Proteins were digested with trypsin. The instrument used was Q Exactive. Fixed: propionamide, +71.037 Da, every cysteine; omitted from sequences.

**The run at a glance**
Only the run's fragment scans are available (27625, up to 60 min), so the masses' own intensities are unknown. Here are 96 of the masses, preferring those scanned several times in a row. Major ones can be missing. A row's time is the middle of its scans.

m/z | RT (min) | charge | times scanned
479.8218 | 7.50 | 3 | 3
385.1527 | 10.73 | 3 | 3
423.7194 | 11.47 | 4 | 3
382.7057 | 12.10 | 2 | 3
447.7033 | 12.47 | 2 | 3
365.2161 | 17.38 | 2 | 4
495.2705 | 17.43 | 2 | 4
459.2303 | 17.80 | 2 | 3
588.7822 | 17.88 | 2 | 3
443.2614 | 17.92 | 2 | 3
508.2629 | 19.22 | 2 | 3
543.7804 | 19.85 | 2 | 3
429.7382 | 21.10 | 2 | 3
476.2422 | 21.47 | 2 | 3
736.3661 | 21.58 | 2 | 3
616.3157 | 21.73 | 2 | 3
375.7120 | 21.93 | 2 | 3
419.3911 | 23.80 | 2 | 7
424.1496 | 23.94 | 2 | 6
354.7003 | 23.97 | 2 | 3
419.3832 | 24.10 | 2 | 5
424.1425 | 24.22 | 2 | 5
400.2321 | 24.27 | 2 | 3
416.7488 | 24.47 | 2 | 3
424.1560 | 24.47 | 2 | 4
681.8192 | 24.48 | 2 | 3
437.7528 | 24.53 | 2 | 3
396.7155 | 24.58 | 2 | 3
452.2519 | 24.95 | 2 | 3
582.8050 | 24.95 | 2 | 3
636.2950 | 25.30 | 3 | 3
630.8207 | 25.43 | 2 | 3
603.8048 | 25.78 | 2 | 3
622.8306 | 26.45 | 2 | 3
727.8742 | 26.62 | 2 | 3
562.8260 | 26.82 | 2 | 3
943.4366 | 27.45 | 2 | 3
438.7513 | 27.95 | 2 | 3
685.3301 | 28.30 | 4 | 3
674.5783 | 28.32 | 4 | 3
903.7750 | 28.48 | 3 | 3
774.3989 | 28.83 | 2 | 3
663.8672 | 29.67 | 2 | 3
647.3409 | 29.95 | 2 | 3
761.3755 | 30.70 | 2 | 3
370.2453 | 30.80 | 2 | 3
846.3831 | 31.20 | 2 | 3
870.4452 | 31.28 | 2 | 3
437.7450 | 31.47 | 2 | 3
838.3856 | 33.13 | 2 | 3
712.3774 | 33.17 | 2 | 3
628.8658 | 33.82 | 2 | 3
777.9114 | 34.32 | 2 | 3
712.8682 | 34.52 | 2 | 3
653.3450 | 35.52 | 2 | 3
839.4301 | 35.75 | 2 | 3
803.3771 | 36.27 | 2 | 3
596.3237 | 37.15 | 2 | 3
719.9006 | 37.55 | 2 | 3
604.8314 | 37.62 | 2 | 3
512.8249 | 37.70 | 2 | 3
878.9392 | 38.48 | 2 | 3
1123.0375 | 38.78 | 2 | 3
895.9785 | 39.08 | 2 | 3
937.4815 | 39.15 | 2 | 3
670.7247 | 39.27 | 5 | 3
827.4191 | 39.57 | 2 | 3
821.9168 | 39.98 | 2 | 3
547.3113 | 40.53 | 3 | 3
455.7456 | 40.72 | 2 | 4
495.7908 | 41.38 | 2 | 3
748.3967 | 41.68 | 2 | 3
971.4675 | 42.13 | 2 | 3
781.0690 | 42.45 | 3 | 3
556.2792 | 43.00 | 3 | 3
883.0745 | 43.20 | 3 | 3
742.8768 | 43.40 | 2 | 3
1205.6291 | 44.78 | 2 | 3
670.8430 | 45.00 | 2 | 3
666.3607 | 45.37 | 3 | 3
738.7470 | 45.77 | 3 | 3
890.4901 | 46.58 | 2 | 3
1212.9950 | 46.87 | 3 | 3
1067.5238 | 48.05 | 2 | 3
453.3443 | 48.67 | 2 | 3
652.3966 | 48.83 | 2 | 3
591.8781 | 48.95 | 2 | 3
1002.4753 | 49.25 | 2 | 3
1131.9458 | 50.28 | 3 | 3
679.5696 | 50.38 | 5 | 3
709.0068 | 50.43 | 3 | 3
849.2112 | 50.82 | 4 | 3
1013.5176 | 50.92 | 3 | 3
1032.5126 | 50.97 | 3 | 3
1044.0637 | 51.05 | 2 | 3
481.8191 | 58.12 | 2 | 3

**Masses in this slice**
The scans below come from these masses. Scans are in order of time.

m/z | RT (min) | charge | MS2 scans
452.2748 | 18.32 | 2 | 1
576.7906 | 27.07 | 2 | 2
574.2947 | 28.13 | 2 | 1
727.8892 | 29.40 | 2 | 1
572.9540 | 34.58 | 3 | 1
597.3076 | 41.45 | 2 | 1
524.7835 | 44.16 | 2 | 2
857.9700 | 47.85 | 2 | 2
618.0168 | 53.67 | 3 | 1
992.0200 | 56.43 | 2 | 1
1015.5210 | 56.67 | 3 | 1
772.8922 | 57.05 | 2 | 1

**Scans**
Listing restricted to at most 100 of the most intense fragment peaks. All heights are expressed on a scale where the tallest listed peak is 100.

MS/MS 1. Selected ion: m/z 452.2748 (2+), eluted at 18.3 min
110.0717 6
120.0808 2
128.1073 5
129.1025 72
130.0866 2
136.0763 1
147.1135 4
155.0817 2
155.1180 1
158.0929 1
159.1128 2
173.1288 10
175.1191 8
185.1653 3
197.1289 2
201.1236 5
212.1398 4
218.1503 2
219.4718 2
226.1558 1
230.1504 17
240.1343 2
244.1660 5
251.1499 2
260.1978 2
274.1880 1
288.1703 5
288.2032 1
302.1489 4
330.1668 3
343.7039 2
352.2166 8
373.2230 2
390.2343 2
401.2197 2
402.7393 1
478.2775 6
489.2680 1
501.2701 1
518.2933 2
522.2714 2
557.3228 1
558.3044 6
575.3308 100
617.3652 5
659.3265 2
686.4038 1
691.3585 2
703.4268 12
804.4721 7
Fragment matches: 175.1191: y1 +R; 274.1880: y2 +V; 478.2775: y4 +GF; 575.3308: y5 +P; 288.1703: y5++; 703.4268: y6 +K; 352.2166: y6++; 804.4721: y7 +T; 402.7393: y7++; 201.1236: b2 +VT; 158.0929: y1-NH3; 558.3044: y5-NH3; 686.4038: y6-NH3; 343.7039: y6-NH3++; 173.1288: a2; 155.0817: internal PG; 212.1398: internal TK-H2O; 226.1558: internal KP; 230.1504: internal TK; 302.1489: internal PGF; 401.2197: internal PGFV; 120.0808: Imm-F
Peptide: VTKPGFVR
Posterior probability: 99%

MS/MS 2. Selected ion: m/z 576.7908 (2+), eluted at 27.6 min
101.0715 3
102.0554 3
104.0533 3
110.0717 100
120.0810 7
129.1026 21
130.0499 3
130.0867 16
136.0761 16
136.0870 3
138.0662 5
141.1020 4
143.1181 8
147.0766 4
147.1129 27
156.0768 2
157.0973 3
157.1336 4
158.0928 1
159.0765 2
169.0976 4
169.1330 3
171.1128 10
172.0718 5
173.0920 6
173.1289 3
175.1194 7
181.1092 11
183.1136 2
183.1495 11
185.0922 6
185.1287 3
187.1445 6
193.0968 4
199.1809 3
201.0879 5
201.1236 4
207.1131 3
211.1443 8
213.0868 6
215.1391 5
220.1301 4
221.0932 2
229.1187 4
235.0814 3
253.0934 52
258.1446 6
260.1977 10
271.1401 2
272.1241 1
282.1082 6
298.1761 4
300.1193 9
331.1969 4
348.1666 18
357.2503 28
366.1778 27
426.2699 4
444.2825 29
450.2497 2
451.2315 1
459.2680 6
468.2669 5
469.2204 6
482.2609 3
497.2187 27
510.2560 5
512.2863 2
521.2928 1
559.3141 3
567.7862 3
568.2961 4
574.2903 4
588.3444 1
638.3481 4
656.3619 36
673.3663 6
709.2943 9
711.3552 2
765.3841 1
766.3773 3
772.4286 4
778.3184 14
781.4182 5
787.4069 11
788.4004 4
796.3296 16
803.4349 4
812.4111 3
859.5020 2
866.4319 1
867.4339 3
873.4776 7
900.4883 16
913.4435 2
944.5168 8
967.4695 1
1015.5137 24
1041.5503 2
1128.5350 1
Fragment matches: 147.1129: y1 +K; 260.1977: y2 +L; 357.2503: y3 +P; 444.2825: y4 +S; 559.3141: y5 +D; 656.3619: y6 +P; 787.4069: y7 +M; 900.4883: y8 +L; 1015.5137: y9 +D; 253.0934: b2 +HD; 366.1778: b3 +L; 497.2187: b4 +M; 709.2943: b6 +PD; 796.3296: b7 +S; 129.1026: y1-H2O; 130.0867: y1-NH3; 426.2699: y4-H2O; 638.3481: y6-H2O; 235.0814: b2-H2O; 348.1666: b3-H2O; 778.3184: b7-H2O; 469.2204: a4; 567.7862: parent-H2O++; 157.0973: internal SP-CO; 183.1495: internal PL-CO; 185.0922: internal SP; 201.1236: internal DL-CO; 211.1443: internal PL; 213.0868: internal PD; 229.1187: internal DL; 282.1082: internal PDS-H2O; 298.1761: internal SPL; 300.1193: internal PDS; 510.2560: internal PDSPL; 104.0533: Imm-M; 110.0717: Imm-H
Peptide: HDLMPDSPLK
Posterior probability: 99%

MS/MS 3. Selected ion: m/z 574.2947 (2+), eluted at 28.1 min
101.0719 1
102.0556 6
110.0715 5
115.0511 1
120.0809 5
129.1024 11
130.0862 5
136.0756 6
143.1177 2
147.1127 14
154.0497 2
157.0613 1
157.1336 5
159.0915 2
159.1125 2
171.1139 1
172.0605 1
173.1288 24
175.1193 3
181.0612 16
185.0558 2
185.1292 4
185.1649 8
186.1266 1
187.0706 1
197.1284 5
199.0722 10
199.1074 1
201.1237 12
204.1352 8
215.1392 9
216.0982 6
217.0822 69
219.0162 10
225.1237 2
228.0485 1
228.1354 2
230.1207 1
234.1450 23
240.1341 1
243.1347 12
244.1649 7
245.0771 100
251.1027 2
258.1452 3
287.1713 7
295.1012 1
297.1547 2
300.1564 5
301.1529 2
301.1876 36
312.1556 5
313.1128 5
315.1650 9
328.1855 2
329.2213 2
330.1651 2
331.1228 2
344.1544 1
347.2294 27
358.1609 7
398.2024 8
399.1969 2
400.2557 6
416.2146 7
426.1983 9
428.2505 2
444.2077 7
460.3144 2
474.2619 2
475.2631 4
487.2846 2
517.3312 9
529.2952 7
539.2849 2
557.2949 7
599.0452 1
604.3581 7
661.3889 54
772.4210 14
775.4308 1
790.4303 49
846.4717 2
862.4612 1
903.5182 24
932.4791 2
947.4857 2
Fragment matches: 147.1127: y1 +K; 234.1450: y2 +S; 347.2294: y3 +L; 460.3144: y4 +I; 517.3312: y5 +G; 661.3889: y7 +GS; 790.4303: y8 +E; 903.5182: y9 +I; 245.0771: b2 +DE; 358.1609: b3 +I; 129.1024: y1-H2O; 130.0862: y1-NH3; 329.2213: y3-H2O; 772.4210: y8-H2O; 217.0822: a2; 330.1651: a3; 143.1177: internal GI-CO; 171.1139: internal GI; 173.1288: internal LS-CO; 187.0706: internal EG; 201.1237: internal LS; 215.1392: internal EI-CO; 225.1237: internal EI-H2O; 240.1341: internal SGI-H2O; 243.1347: internal EI; 258.1452: internal SGI; 300.1564: internal IEG; 315.1650: internal GSGI; 331.1228: internal EGSG; 102.0556: Imm-E
Peptide: DEIEGSGILSK
Posterior probability: 99%

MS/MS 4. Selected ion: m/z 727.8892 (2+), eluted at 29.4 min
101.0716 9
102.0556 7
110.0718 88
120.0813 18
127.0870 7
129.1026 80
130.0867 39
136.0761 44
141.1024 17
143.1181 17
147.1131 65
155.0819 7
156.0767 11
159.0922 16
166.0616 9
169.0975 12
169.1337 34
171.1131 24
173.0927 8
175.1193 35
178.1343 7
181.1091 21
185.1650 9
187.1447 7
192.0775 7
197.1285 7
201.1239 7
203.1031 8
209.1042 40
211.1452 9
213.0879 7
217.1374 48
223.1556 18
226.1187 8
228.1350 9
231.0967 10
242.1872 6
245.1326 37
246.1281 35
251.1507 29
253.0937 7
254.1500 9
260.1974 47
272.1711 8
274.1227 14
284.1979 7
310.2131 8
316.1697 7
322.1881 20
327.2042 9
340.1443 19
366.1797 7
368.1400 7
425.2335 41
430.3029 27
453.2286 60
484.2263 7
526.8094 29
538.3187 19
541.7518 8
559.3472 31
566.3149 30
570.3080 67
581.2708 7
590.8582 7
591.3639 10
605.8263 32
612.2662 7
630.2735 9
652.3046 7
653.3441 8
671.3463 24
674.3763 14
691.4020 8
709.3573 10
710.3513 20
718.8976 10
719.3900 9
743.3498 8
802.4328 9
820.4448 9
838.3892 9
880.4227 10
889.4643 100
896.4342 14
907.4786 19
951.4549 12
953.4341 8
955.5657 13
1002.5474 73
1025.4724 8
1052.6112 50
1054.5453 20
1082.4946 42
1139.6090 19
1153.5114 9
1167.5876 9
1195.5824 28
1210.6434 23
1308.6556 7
Fragment matches: 147.1131: y1 +K; 260.1974: y2 +L; 430.3029: y4 +GL; 559.3472: y5 +E; 674.3763: y6 +D; 802.4328: y7 +Q; 889.4643: y8 +S; 1002.5474: y9 +L; 1139.6090: y10 +H; 570.3080: y10++; 1210.6434: y11 +A; 605.8263: y11++; 671.3463: y12++ +M; 245.1326: b2 +IM; 316.1697: b3 +A; 453.2286: b4 +H; 566.3149: b5 +L; 653.3441: b6 +S; 896.4342: b8 +QD; 1025.4724: b9 +E; 1082.4946: b10 +G; 541.7518: b10++; 1195.5824: b11 +L; 1308.6556: b12 +L; 129.1026: y1-H2O; 130.0867: y1-NH3; 242.1872: y2-H2O; 217.1374: a2; 425.2335: a4; 538.3187: a5; 1167.5876: a11; 143.1181: internal GL-CO; 171.1131: internal GL; 181.1091: internal AH-CO; 201.1239: internal LS; 209.1042: internal AH; 223.1556: internal HL-CO; 251.1507: internal HL; 284.1979: internal GLL; 322.1881: internal AHL; 340.1443: internal MAH; 101.0716: Imm-Q; 102.0556: Imm-E; 110.0718: Imm-H
Peptide: IMAHLSQDEGLLK
Posterior probability: 99%

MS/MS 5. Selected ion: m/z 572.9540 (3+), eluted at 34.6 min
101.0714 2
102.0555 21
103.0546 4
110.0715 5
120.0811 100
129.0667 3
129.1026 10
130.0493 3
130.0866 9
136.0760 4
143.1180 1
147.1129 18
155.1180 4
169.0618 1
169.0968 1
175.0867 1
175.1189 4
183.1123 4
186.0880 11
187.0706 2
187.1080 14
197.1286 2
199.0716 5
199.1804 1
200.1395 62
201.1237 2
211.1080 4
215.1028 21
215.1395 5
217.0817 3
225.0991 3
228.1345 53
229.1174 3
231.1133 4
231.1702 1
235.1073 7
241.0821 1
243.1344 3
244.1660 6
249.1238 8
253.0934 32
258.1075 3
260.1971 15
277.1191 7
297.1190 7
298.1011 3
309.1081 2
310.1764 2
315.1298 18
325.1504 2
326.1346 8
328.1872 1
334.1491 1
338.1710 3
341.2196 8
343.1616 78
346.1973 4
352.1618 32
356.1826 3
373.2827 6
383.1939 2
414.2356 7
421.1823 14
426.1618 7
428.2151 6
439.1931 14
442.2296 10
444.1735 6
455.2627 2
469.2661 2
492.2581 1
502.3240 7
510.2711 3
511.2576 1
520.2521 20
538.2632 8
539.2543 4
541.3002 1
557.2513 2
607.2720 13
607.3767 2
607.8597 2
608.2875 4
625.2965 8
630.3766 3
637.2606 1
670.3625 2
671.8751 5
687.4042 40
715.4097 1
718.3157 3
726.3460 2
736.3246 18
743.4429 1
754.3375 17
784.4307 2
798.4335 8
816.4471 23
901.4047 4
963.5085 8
Fragment matches: 147.1129: y1 +K; 260.1971: y2 +L; 373.2827: y3 +I; 502.3240: y4 +E; 630.3766: y5 +Q; 687.4042: y6 +G; 816.4471: y7 +E; 963.5085: y8 +F; 253.0934: b2 +DH; 352.1618: b3 +V; 439.1931: b4 +S; 538.2632: b5 +V; 625.2965: b6 +S; 754.3375: b7 +E; 901.4047: b8 +F; 129.1026: y1-H2O; 130.0866: y1-NH3; 798.4335: y7-H2O; 334.1491: b3-H2O; 421.1823: b4-H2O; 520.2521: b5-H2O; 736.3246: b7-H2O; 225.0991: a2; 510.2711: a5; 726.3460: a7; 169.0618: internal EG-H2O; 169.0968: internal VS-H2O; 186.0880: internal GQ; 187.0706: internal EG; 187.1080: internal VS; 199.0716: internal SE-H2O; 215.1395: internal EI-CO; 217.0817: internal SE; 243.1344: internal EI; 249.1238: internal EF-CO; 258.1075: internal QE; 277.1191: internal EF; 297.1190: internal EGQ-H2O; 315.1298: internal EGQ; 428.2151: internal GQEI; 444.1735: internal EGQE; 101.0714: Imm-Q; 102.0555: Imm-E; 110.0715: Imm-H; 120.0811: Imm-F
Peptide: DHVSVSEFEGQEILK
Posterior probability: 99%

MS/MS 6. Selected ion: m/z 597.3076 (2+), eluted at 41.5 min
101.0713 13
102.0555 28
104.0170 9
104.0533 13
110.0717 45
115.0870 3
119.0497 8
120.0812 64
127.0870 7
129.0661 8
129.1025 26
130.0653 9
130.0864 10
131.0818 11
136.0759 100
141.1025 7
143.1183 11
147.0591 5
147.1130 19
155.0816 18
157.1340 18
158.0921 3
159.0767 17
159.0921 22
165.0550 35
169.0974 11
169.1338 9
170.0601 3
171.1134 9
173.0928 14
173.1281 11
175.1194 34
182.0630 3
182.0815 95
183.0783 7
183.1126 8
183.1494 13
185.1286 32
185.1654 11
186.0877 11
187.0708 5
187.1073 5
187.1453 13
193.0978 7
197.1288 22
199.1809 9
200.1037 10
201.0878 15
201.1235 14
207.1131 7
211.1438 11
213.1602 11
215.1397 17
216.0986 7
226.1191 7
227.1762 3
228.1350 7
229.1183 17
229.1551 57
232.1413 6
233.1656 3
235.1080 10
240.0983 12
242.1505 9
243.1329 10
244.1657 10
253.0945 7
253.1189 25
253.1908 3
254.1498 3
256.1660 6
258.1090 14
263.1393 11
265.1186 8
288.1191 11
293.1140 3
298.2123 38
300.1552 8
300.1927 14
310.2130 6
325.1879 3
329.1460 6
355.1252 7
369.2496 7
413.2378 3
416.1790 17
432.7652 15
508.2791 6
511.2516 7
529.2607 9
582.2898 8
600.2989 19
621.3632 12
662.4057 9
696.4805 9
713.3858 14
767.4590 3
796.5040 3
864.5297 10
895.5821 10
Fragment matches: none made
Peptide: no confident match

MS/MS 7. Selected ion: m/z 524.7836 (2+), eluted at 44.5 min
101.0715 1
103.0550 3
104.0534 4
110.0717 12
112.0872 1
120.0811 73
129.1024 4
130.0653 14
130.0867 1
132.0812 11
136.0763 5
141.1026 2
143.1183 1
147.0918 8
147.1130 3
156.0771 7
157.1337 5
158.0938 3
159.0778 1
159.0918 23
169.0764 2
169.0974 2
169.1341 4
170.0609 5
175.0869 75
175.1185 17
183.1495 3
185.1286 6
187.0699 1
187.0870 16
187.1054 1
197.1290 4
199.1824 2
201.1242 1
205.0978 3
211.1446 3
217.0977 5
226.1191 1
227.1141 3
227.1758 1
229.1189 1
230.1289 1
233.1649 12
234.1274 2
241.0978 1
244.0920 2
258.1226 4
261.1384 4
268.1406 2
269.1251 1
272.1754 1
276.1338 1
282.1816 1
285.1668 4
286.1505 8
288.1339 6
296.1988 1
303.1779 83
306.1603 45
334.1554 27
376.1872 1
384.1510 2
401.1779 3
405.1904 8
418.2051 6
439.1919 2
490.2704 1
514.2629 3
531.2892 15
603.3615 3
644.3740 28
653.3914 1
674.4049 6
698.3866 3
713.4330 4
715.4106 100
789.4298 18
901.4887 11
Fragment matches: 175.1185: y1 +R; 303.1779: y2 +Q; 418.2051: y3 +D; 531.2892: y4 +L; 644.3740: y5 +L; 715.4106: y6 +A; 901.4887: y7 +W; 334.1554: b2 +FW; 405.1904: b3 +A; 158.0938: y1-NH3; 285.1668: y2-H2O; 286.1505: y2-NH3; 401.1779: y3-NH3; 514.2629: y4-NH3; 698.3866: y6-NH3; 306.1603: a2; 157.1337: internal AL-CO; 185.1286: internal AL; 199.1824: internal LL-CO; 201.1242: internal LD-CO; 227.1758: internal LL; 229.1189: internal LD; 230.1289: internal WA-CO; 244.0920: internal DQ; 258.1226: internal WA; 101.0715: Imm-Q; 112.0872: Imm-R-NH3; 120.0811: Imm-F; 159.0918: Imm-W
Peptide: FWALLDQR
Posterior probability: 99%
Further peaks fit a co-eluting peptide: FIDAMLAIR [z=2] - 376.1872: b3; 603.3615: y5; 674.4049: y6; 789.4298: y7

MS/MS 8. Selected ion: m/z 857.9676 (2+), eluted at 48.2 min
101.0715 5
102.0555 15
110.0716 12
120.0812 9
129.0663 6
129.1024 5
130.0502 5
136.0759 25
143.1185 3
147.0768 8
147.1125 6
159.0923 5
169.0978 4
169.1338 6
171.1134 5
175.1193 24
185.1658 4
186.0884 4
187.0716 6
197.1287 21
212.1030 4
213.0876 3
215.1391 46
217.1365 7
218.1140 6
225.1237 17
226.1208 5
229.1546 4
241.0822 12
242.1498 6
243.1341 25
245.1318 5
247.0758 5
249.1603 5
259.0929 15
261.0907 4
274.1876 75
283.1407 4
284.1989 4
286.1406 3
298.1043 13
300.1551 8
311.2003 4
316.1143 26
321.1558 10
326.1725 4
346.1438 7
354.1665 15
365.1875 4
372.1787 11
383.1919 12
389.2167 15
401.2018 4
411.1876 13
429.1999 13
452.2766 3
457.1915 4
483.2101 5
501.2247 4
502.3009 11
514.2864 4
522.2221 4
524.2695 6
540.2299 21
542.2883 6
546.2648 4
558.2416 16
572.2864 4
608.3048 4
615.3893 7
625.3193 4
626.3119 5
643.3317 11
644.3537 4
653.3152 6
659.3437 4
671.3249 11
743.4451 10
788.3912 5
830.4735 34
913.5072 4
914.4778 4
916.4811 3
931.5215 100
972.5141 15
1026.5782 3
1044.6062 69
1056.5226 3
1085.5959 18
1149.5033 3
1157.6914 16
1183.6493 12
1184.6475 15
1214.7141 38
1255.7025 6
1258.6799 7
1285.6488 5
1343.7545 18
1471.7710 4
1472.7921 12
Fragment matches: 175.1193: y1 +R; 274.1876: y2 +V; 389.2167: y3 +D; 502.3009: y4 +L; 615.3893: y5 +I; 743.4451: y6 +Q; 830.4735: y7 +S; 931.5215: y8 +T; 1044.6062: y9 +I; 1157.6914: y10 +L; 1214.7141: y11 +G; 1343.7545: y12 +E; 1472.7921: y13 +E; 243.1341: b2 +EI; 372.1787: b3 +E; 501.2247: b4 +E; 558.2416: b5 +G; 671.3249: b6 +L; 913.5072: y8-H2O; 225.1237: b2-H2O; 354.1665: b3-H2O; 483.2101: b4-H2O; 540.2299: b5-H2O; 653.3152: b6-H2O; 102.0555: a1; 215.1391: a2; 643.3317: a6; 143.1185: internal GL-CO; 171.1134: internal GL; 187.0716: internal EG; 241.0822: internal EE-H2O; 242.1498: internal QI; 259.0929: internal EE; 284.1989: internal GLI; 298.1043: internal EEG-H2O; 300.1551: internal EGL; 316.1143: internal EEG; 429.1999: internal IEEG; 101.0715: Imm-Q
Peptide: EIEEGLITSQILDVR
Posterior probability: 99%

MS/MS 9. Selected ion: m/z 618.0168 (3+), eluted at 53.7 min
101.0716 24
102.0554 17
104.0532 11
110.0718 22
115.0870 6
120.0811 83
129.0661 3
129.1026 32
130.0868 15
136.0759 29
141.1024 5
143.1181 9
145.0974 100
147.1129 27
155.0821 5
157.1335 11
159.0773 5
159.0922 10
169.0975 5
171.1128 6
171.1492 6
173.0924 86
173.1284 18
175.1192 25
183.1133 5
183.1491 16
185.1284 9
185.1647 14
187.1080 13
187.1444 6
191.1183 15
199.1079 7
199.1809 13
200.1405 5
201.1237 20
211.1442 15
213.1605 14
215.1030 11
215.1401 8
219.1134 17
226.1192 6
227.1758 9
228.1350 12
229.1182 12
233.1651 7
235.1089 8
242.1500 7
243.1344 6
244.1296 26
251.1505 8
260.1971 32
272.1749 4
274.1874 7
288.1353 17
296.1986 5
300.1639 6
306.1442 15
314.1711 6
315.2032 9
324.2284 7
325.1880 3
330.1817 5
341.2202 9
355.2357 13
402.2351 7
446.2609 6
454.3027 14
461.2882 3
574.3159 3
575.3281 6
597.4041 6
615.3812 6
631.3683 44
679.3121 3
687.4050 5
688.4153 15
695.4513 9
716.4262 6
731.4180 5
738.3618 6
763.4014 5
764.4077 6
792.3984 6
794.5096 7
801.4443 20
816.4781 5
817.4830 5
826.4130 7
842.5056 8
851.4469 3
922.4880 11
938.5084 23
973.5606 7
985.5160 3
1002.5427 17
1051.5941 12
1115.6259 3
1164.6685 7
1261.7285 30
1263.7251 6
Fragment matches: 147.1129: y1 +K; 260.1971: y2 +L; 446.2609: y4 +AD; 574.3159: y5 +Q; 687.4050: y6 +L; 938.5084: y8 +HN; 1164.6685: y10 +LL; 1261.7285: y11 +P; 631.3683: y11++; 173.0924: b2 +TA; 244.1296: b3 +A; 801.4443: b8; 1051.5941: b10 +LH; 129.1026: y1-H2O; 130.0868: y1-NH3; 155.0821: b2-H2O; 226.1192: b3-H2O; 145.0974: a2; 173.1284: internal SL-CO; 183.1133: internal SL-H2O; 183.1491: internal LP-CO; 191.1183: internal AF-CO; 199.1809: internal LL-CO; 200.1405: internal NL-CO; 201.1237: internal SL; 211.1442: internal LP; 219.1134: internal AF; 227.1758: internal LL; 228.1350: internal NL; 229.1182: internal DL; 235.1089: internal FS; 242.1500: internal LQ; 251.1505: internal LH; 288.1353: internal AFS-H2O; 306.1442: internal AFS; 324.2284: internal LPL; 461.2882: internal PLLH; 575.3281: internal PLLHN; 688.4153: internal PLLHNL; 101.0716: Imm-Q; 110.0718: Imm-H; 120.0811: Imm-F
Peptide: TAAFSLPLLHNLQADLK
Posterior probability: 99%

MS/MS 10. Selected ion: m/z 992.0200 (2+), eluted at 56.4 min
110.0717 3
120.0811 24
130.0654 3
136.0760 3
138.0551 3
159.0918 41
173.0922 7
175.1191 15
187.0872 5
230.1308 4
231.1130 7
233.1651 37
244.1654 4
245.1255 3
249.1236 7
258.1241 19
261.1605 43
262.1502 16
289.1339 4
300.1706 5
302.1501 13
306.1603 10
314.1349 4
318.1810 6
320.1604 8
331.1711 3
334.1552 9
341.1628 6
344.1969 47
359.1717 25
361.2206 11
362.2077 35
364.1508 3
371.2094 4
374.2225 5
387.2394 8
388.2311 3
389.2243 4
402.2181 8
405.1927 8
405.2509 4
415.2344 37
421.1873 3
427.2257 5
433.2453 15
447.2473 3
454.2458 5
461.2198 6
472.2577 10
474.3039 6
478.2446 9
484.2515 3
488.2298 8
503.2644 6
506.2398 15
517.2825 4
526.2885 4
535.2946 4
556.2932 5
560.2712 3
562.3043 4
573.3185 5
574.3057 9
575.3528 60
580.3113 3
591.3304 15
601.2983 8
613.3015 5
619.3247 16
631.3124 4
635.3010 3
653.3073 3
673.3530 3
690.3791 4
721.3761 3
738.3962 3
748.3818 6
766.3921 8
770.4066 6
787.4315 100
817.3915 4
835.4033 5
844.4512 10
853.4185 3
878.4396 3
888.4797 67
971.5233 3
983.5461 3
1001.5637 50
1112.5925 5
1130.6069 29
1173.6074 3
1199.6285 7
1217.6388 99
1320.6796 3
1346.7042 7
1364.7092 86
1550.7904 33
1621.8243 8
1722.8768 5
Fragment matches: 175.1191: y1 +R; 262.1502: y2 +S; 361.2206: y3 +V; 474.3039: y4 +L; 575.3528: y5 +T; 690.3791: y6 +D; 787.4315: y7 +P; 888.4797: y8 +T; 1001.5637: y9 +L; 1130.6069: y10 +E; 1217.6388: y11 +S; 1364.7092: y12 +F; 1550.7904: y13 +W; 1621.8243: y14 +A; 1722.8768: y15 +T; 261.1605: b2 +LF; 362.2077: b3 +T; 433.2453: b4 +A; 619.3247: b5 +W; 766.3921: b6 +F; 853.4185: b7 +S; 245.1255: y2-NH3; 673.3530: y6-NH3; 770.4066: y7-NH3; 983.5461: y9-H2O; 1112.5925: y10-H2O; 1199.6285: y11-H2O; 1346.7042: y12-H2O; 344.1969: b3-H2O; 415.2344: b4-H2O; 748.3818: b6-H2O; 233.1651: a2; 405.2509: a4; 591.3304: a5; 738.3962: a6; 173.0922: internal TA; 230.1308: internal AW-CO; 231.1130: internal FT-H2O; 249.1236: internal FT; 258.1241: internal AW; 302.1501: internal FTA-H2O; 306.1603: internal WF-CO; 314.1349: internal TPD; 320.1604: internal FTA; 334.1552: internal WF; 341.1628: internal TAW-H2O; 359.1717: internal TAW; 364.1508: internal FSE; 405.1927: internal AWF; 421.1873: internal WFS; 506.2398: internal FTAW; 526.2885: internal PDTLV; 120.0811: Imm-F; 159.0918: Imm-W
Peptide: LFTAWFSELTPDTLVSR
Posterior probability: 99%

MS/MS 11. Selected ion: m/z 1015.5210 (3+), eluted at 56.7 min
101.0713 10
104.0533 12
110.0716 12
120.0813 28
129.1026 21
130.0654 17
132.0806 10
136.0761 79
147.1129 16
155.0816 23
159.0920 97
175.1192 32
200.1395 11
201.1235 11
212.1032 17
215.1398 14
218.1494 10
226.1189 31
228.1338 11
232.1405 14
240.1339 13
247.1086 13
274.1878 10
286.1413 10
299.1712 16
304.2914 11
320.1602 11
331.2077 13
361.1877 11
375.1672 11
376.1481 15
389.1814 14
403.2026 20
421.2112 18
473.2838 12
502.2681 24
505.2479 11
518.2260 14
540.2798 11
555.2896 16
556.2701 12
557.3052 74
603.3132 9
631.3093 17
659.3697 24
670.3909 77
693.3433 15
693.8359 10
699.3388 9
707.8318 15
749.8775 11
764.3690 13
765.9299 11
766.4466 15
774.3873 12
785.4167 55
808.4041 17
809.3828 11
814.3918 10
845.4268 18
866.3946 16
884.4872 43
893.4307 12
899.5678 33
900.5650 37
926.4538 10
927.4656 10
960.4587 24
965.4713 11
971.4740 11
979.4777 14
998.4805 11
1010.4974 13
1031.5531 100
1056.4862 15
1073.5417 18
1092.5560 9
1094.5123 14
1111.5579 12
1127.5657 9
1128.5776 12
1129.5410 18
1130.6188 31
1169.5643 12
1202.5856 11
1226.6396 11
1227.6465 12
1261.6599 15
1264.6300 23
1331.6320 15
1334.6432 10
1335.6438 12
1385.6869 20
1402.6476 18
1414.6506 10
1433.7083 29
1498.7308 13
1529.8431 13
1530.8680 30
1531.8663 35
Fragment matches: 175.1192: y1 +R; 232.1405: y2 +G; 331.2077: y3 +V; 557.3052: y5 +PE; 670.3909: y6 +L; 785.4167: y7 +D; 884.4872: y8 +V; 1031.5531: y9 +F; 1130.6188: y10 +V; 1261.6599: y11 +M; 1433.7083: y13 +GD; 1127.5657: y20++; 320.1602: b3 +GVY; 421.2112: b4 +T; 1128.5776: b11; 1385.6869: b13 +QE; 693.3433: b13++; 1498.7308: b14 +L; 749.8775: b14++; 540.2798: y5-NH3; 1169.5643: y21-NH3++; 403.2026: b4-H2O; 502.2681: b5-H2O; 998.4805: b19-H2O++; 129.1026: a2; 201.1235: internal TV; 215.1398: internal IT; 286.1413: internal LGD; 101.0713: Imm-Q; 104.0533: Imm-M; 110.0716: Imm-H; 120.0813: Imm-F; 136.0761: Imm-Y
Peptide: GVYTVGITEHAQELLGDMVFVDLPEVGR
Posterior probability: 99%

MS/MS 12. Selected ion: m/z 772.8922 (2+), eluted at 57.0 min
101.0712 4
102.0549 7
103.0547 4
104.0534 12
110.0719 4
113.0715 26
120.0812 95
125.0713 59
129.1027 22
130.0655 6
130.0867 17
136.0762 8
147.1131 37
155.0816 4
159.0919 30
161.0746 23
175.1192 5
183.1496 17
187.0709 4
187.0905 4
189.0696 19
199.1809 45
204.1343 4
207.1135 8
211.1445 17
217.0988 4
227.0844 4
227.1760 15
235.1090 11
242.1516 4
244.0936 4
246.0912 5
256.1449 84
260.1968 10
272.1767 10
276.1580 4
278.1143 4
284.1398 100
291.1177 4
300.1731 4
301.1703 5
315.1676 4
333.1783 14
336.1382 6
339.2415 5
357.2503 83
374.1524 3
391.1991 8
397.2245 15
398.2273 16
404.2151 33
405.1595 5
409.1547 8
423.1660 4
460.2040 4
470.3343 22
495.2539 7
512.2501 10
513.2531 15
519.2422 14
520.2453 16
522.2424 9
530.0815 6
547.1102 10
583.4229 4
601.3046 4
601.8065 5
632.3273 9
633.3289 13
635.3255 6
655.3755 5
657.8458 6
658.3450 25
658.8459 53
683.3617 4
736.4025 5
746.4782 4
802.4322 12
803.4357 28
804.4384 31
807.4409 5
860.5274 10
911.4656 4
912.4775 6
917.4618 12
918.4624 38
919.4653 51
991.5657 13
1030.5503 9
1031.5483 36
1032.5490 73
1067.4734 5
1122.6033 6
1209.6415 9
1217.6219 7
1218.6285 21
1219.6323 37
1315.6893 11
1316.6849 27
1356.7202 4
Fragment matches: 147.1131: y1 +K; 260.1968: y2 +L; 357.2503: y3 +P; 470.3343: y4 +L; 583.4229: y5 +L; 746.4782: y6 +Y; 860.5274: y7 +N; 991.5657: y8 +M; 1122.6033: y9 +M; 1209.6415: y10 +S; 1356.7202: y11 +F; 189.0696: b2 +GM; 336.1382: b3 +F; 423.1660: b4 +S; 129.1027: y1-H2O; 130.0867: y1-NH3; 339.2415: y3-H2O; 405.1595: b4-H2O; 161.0746: a2; 391.1991: internal NYL; 409.1547: internal MNY; 522.2424: internal MNYL; 104.0534: Imm-M; 120.0812: Imm-F; 136.0762: Imm-Y
Peptide: GMFSMMNYLLPLK
Posterior probability: 99%

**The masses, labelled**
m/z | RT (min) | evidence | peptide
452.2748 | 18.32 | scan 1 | VTKPGFVR
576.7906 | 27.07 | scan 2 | HDLMPDSPLK
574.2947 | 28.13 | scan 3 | DEIEGSGILSK
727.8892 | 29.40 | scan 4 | IMAHLSQDEGLLK
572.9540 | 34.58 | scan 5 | DHVSVSEFEGQEILK
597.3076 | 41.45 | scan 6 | unknown
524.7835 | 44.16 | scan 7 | FWALLDQR
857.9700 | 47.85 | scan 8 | EIEEGLITSQILDVR
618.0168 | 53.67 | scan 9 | TAAFSLPLLHNLQADLK
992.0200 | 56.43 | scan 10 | LFTAWFSELTPDTLVSR
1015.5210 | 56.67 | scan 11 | GVYTVGITEHAQELLGDMVFVDLPEVGR
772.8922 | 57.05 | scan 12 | GMFSMMNYLLPLK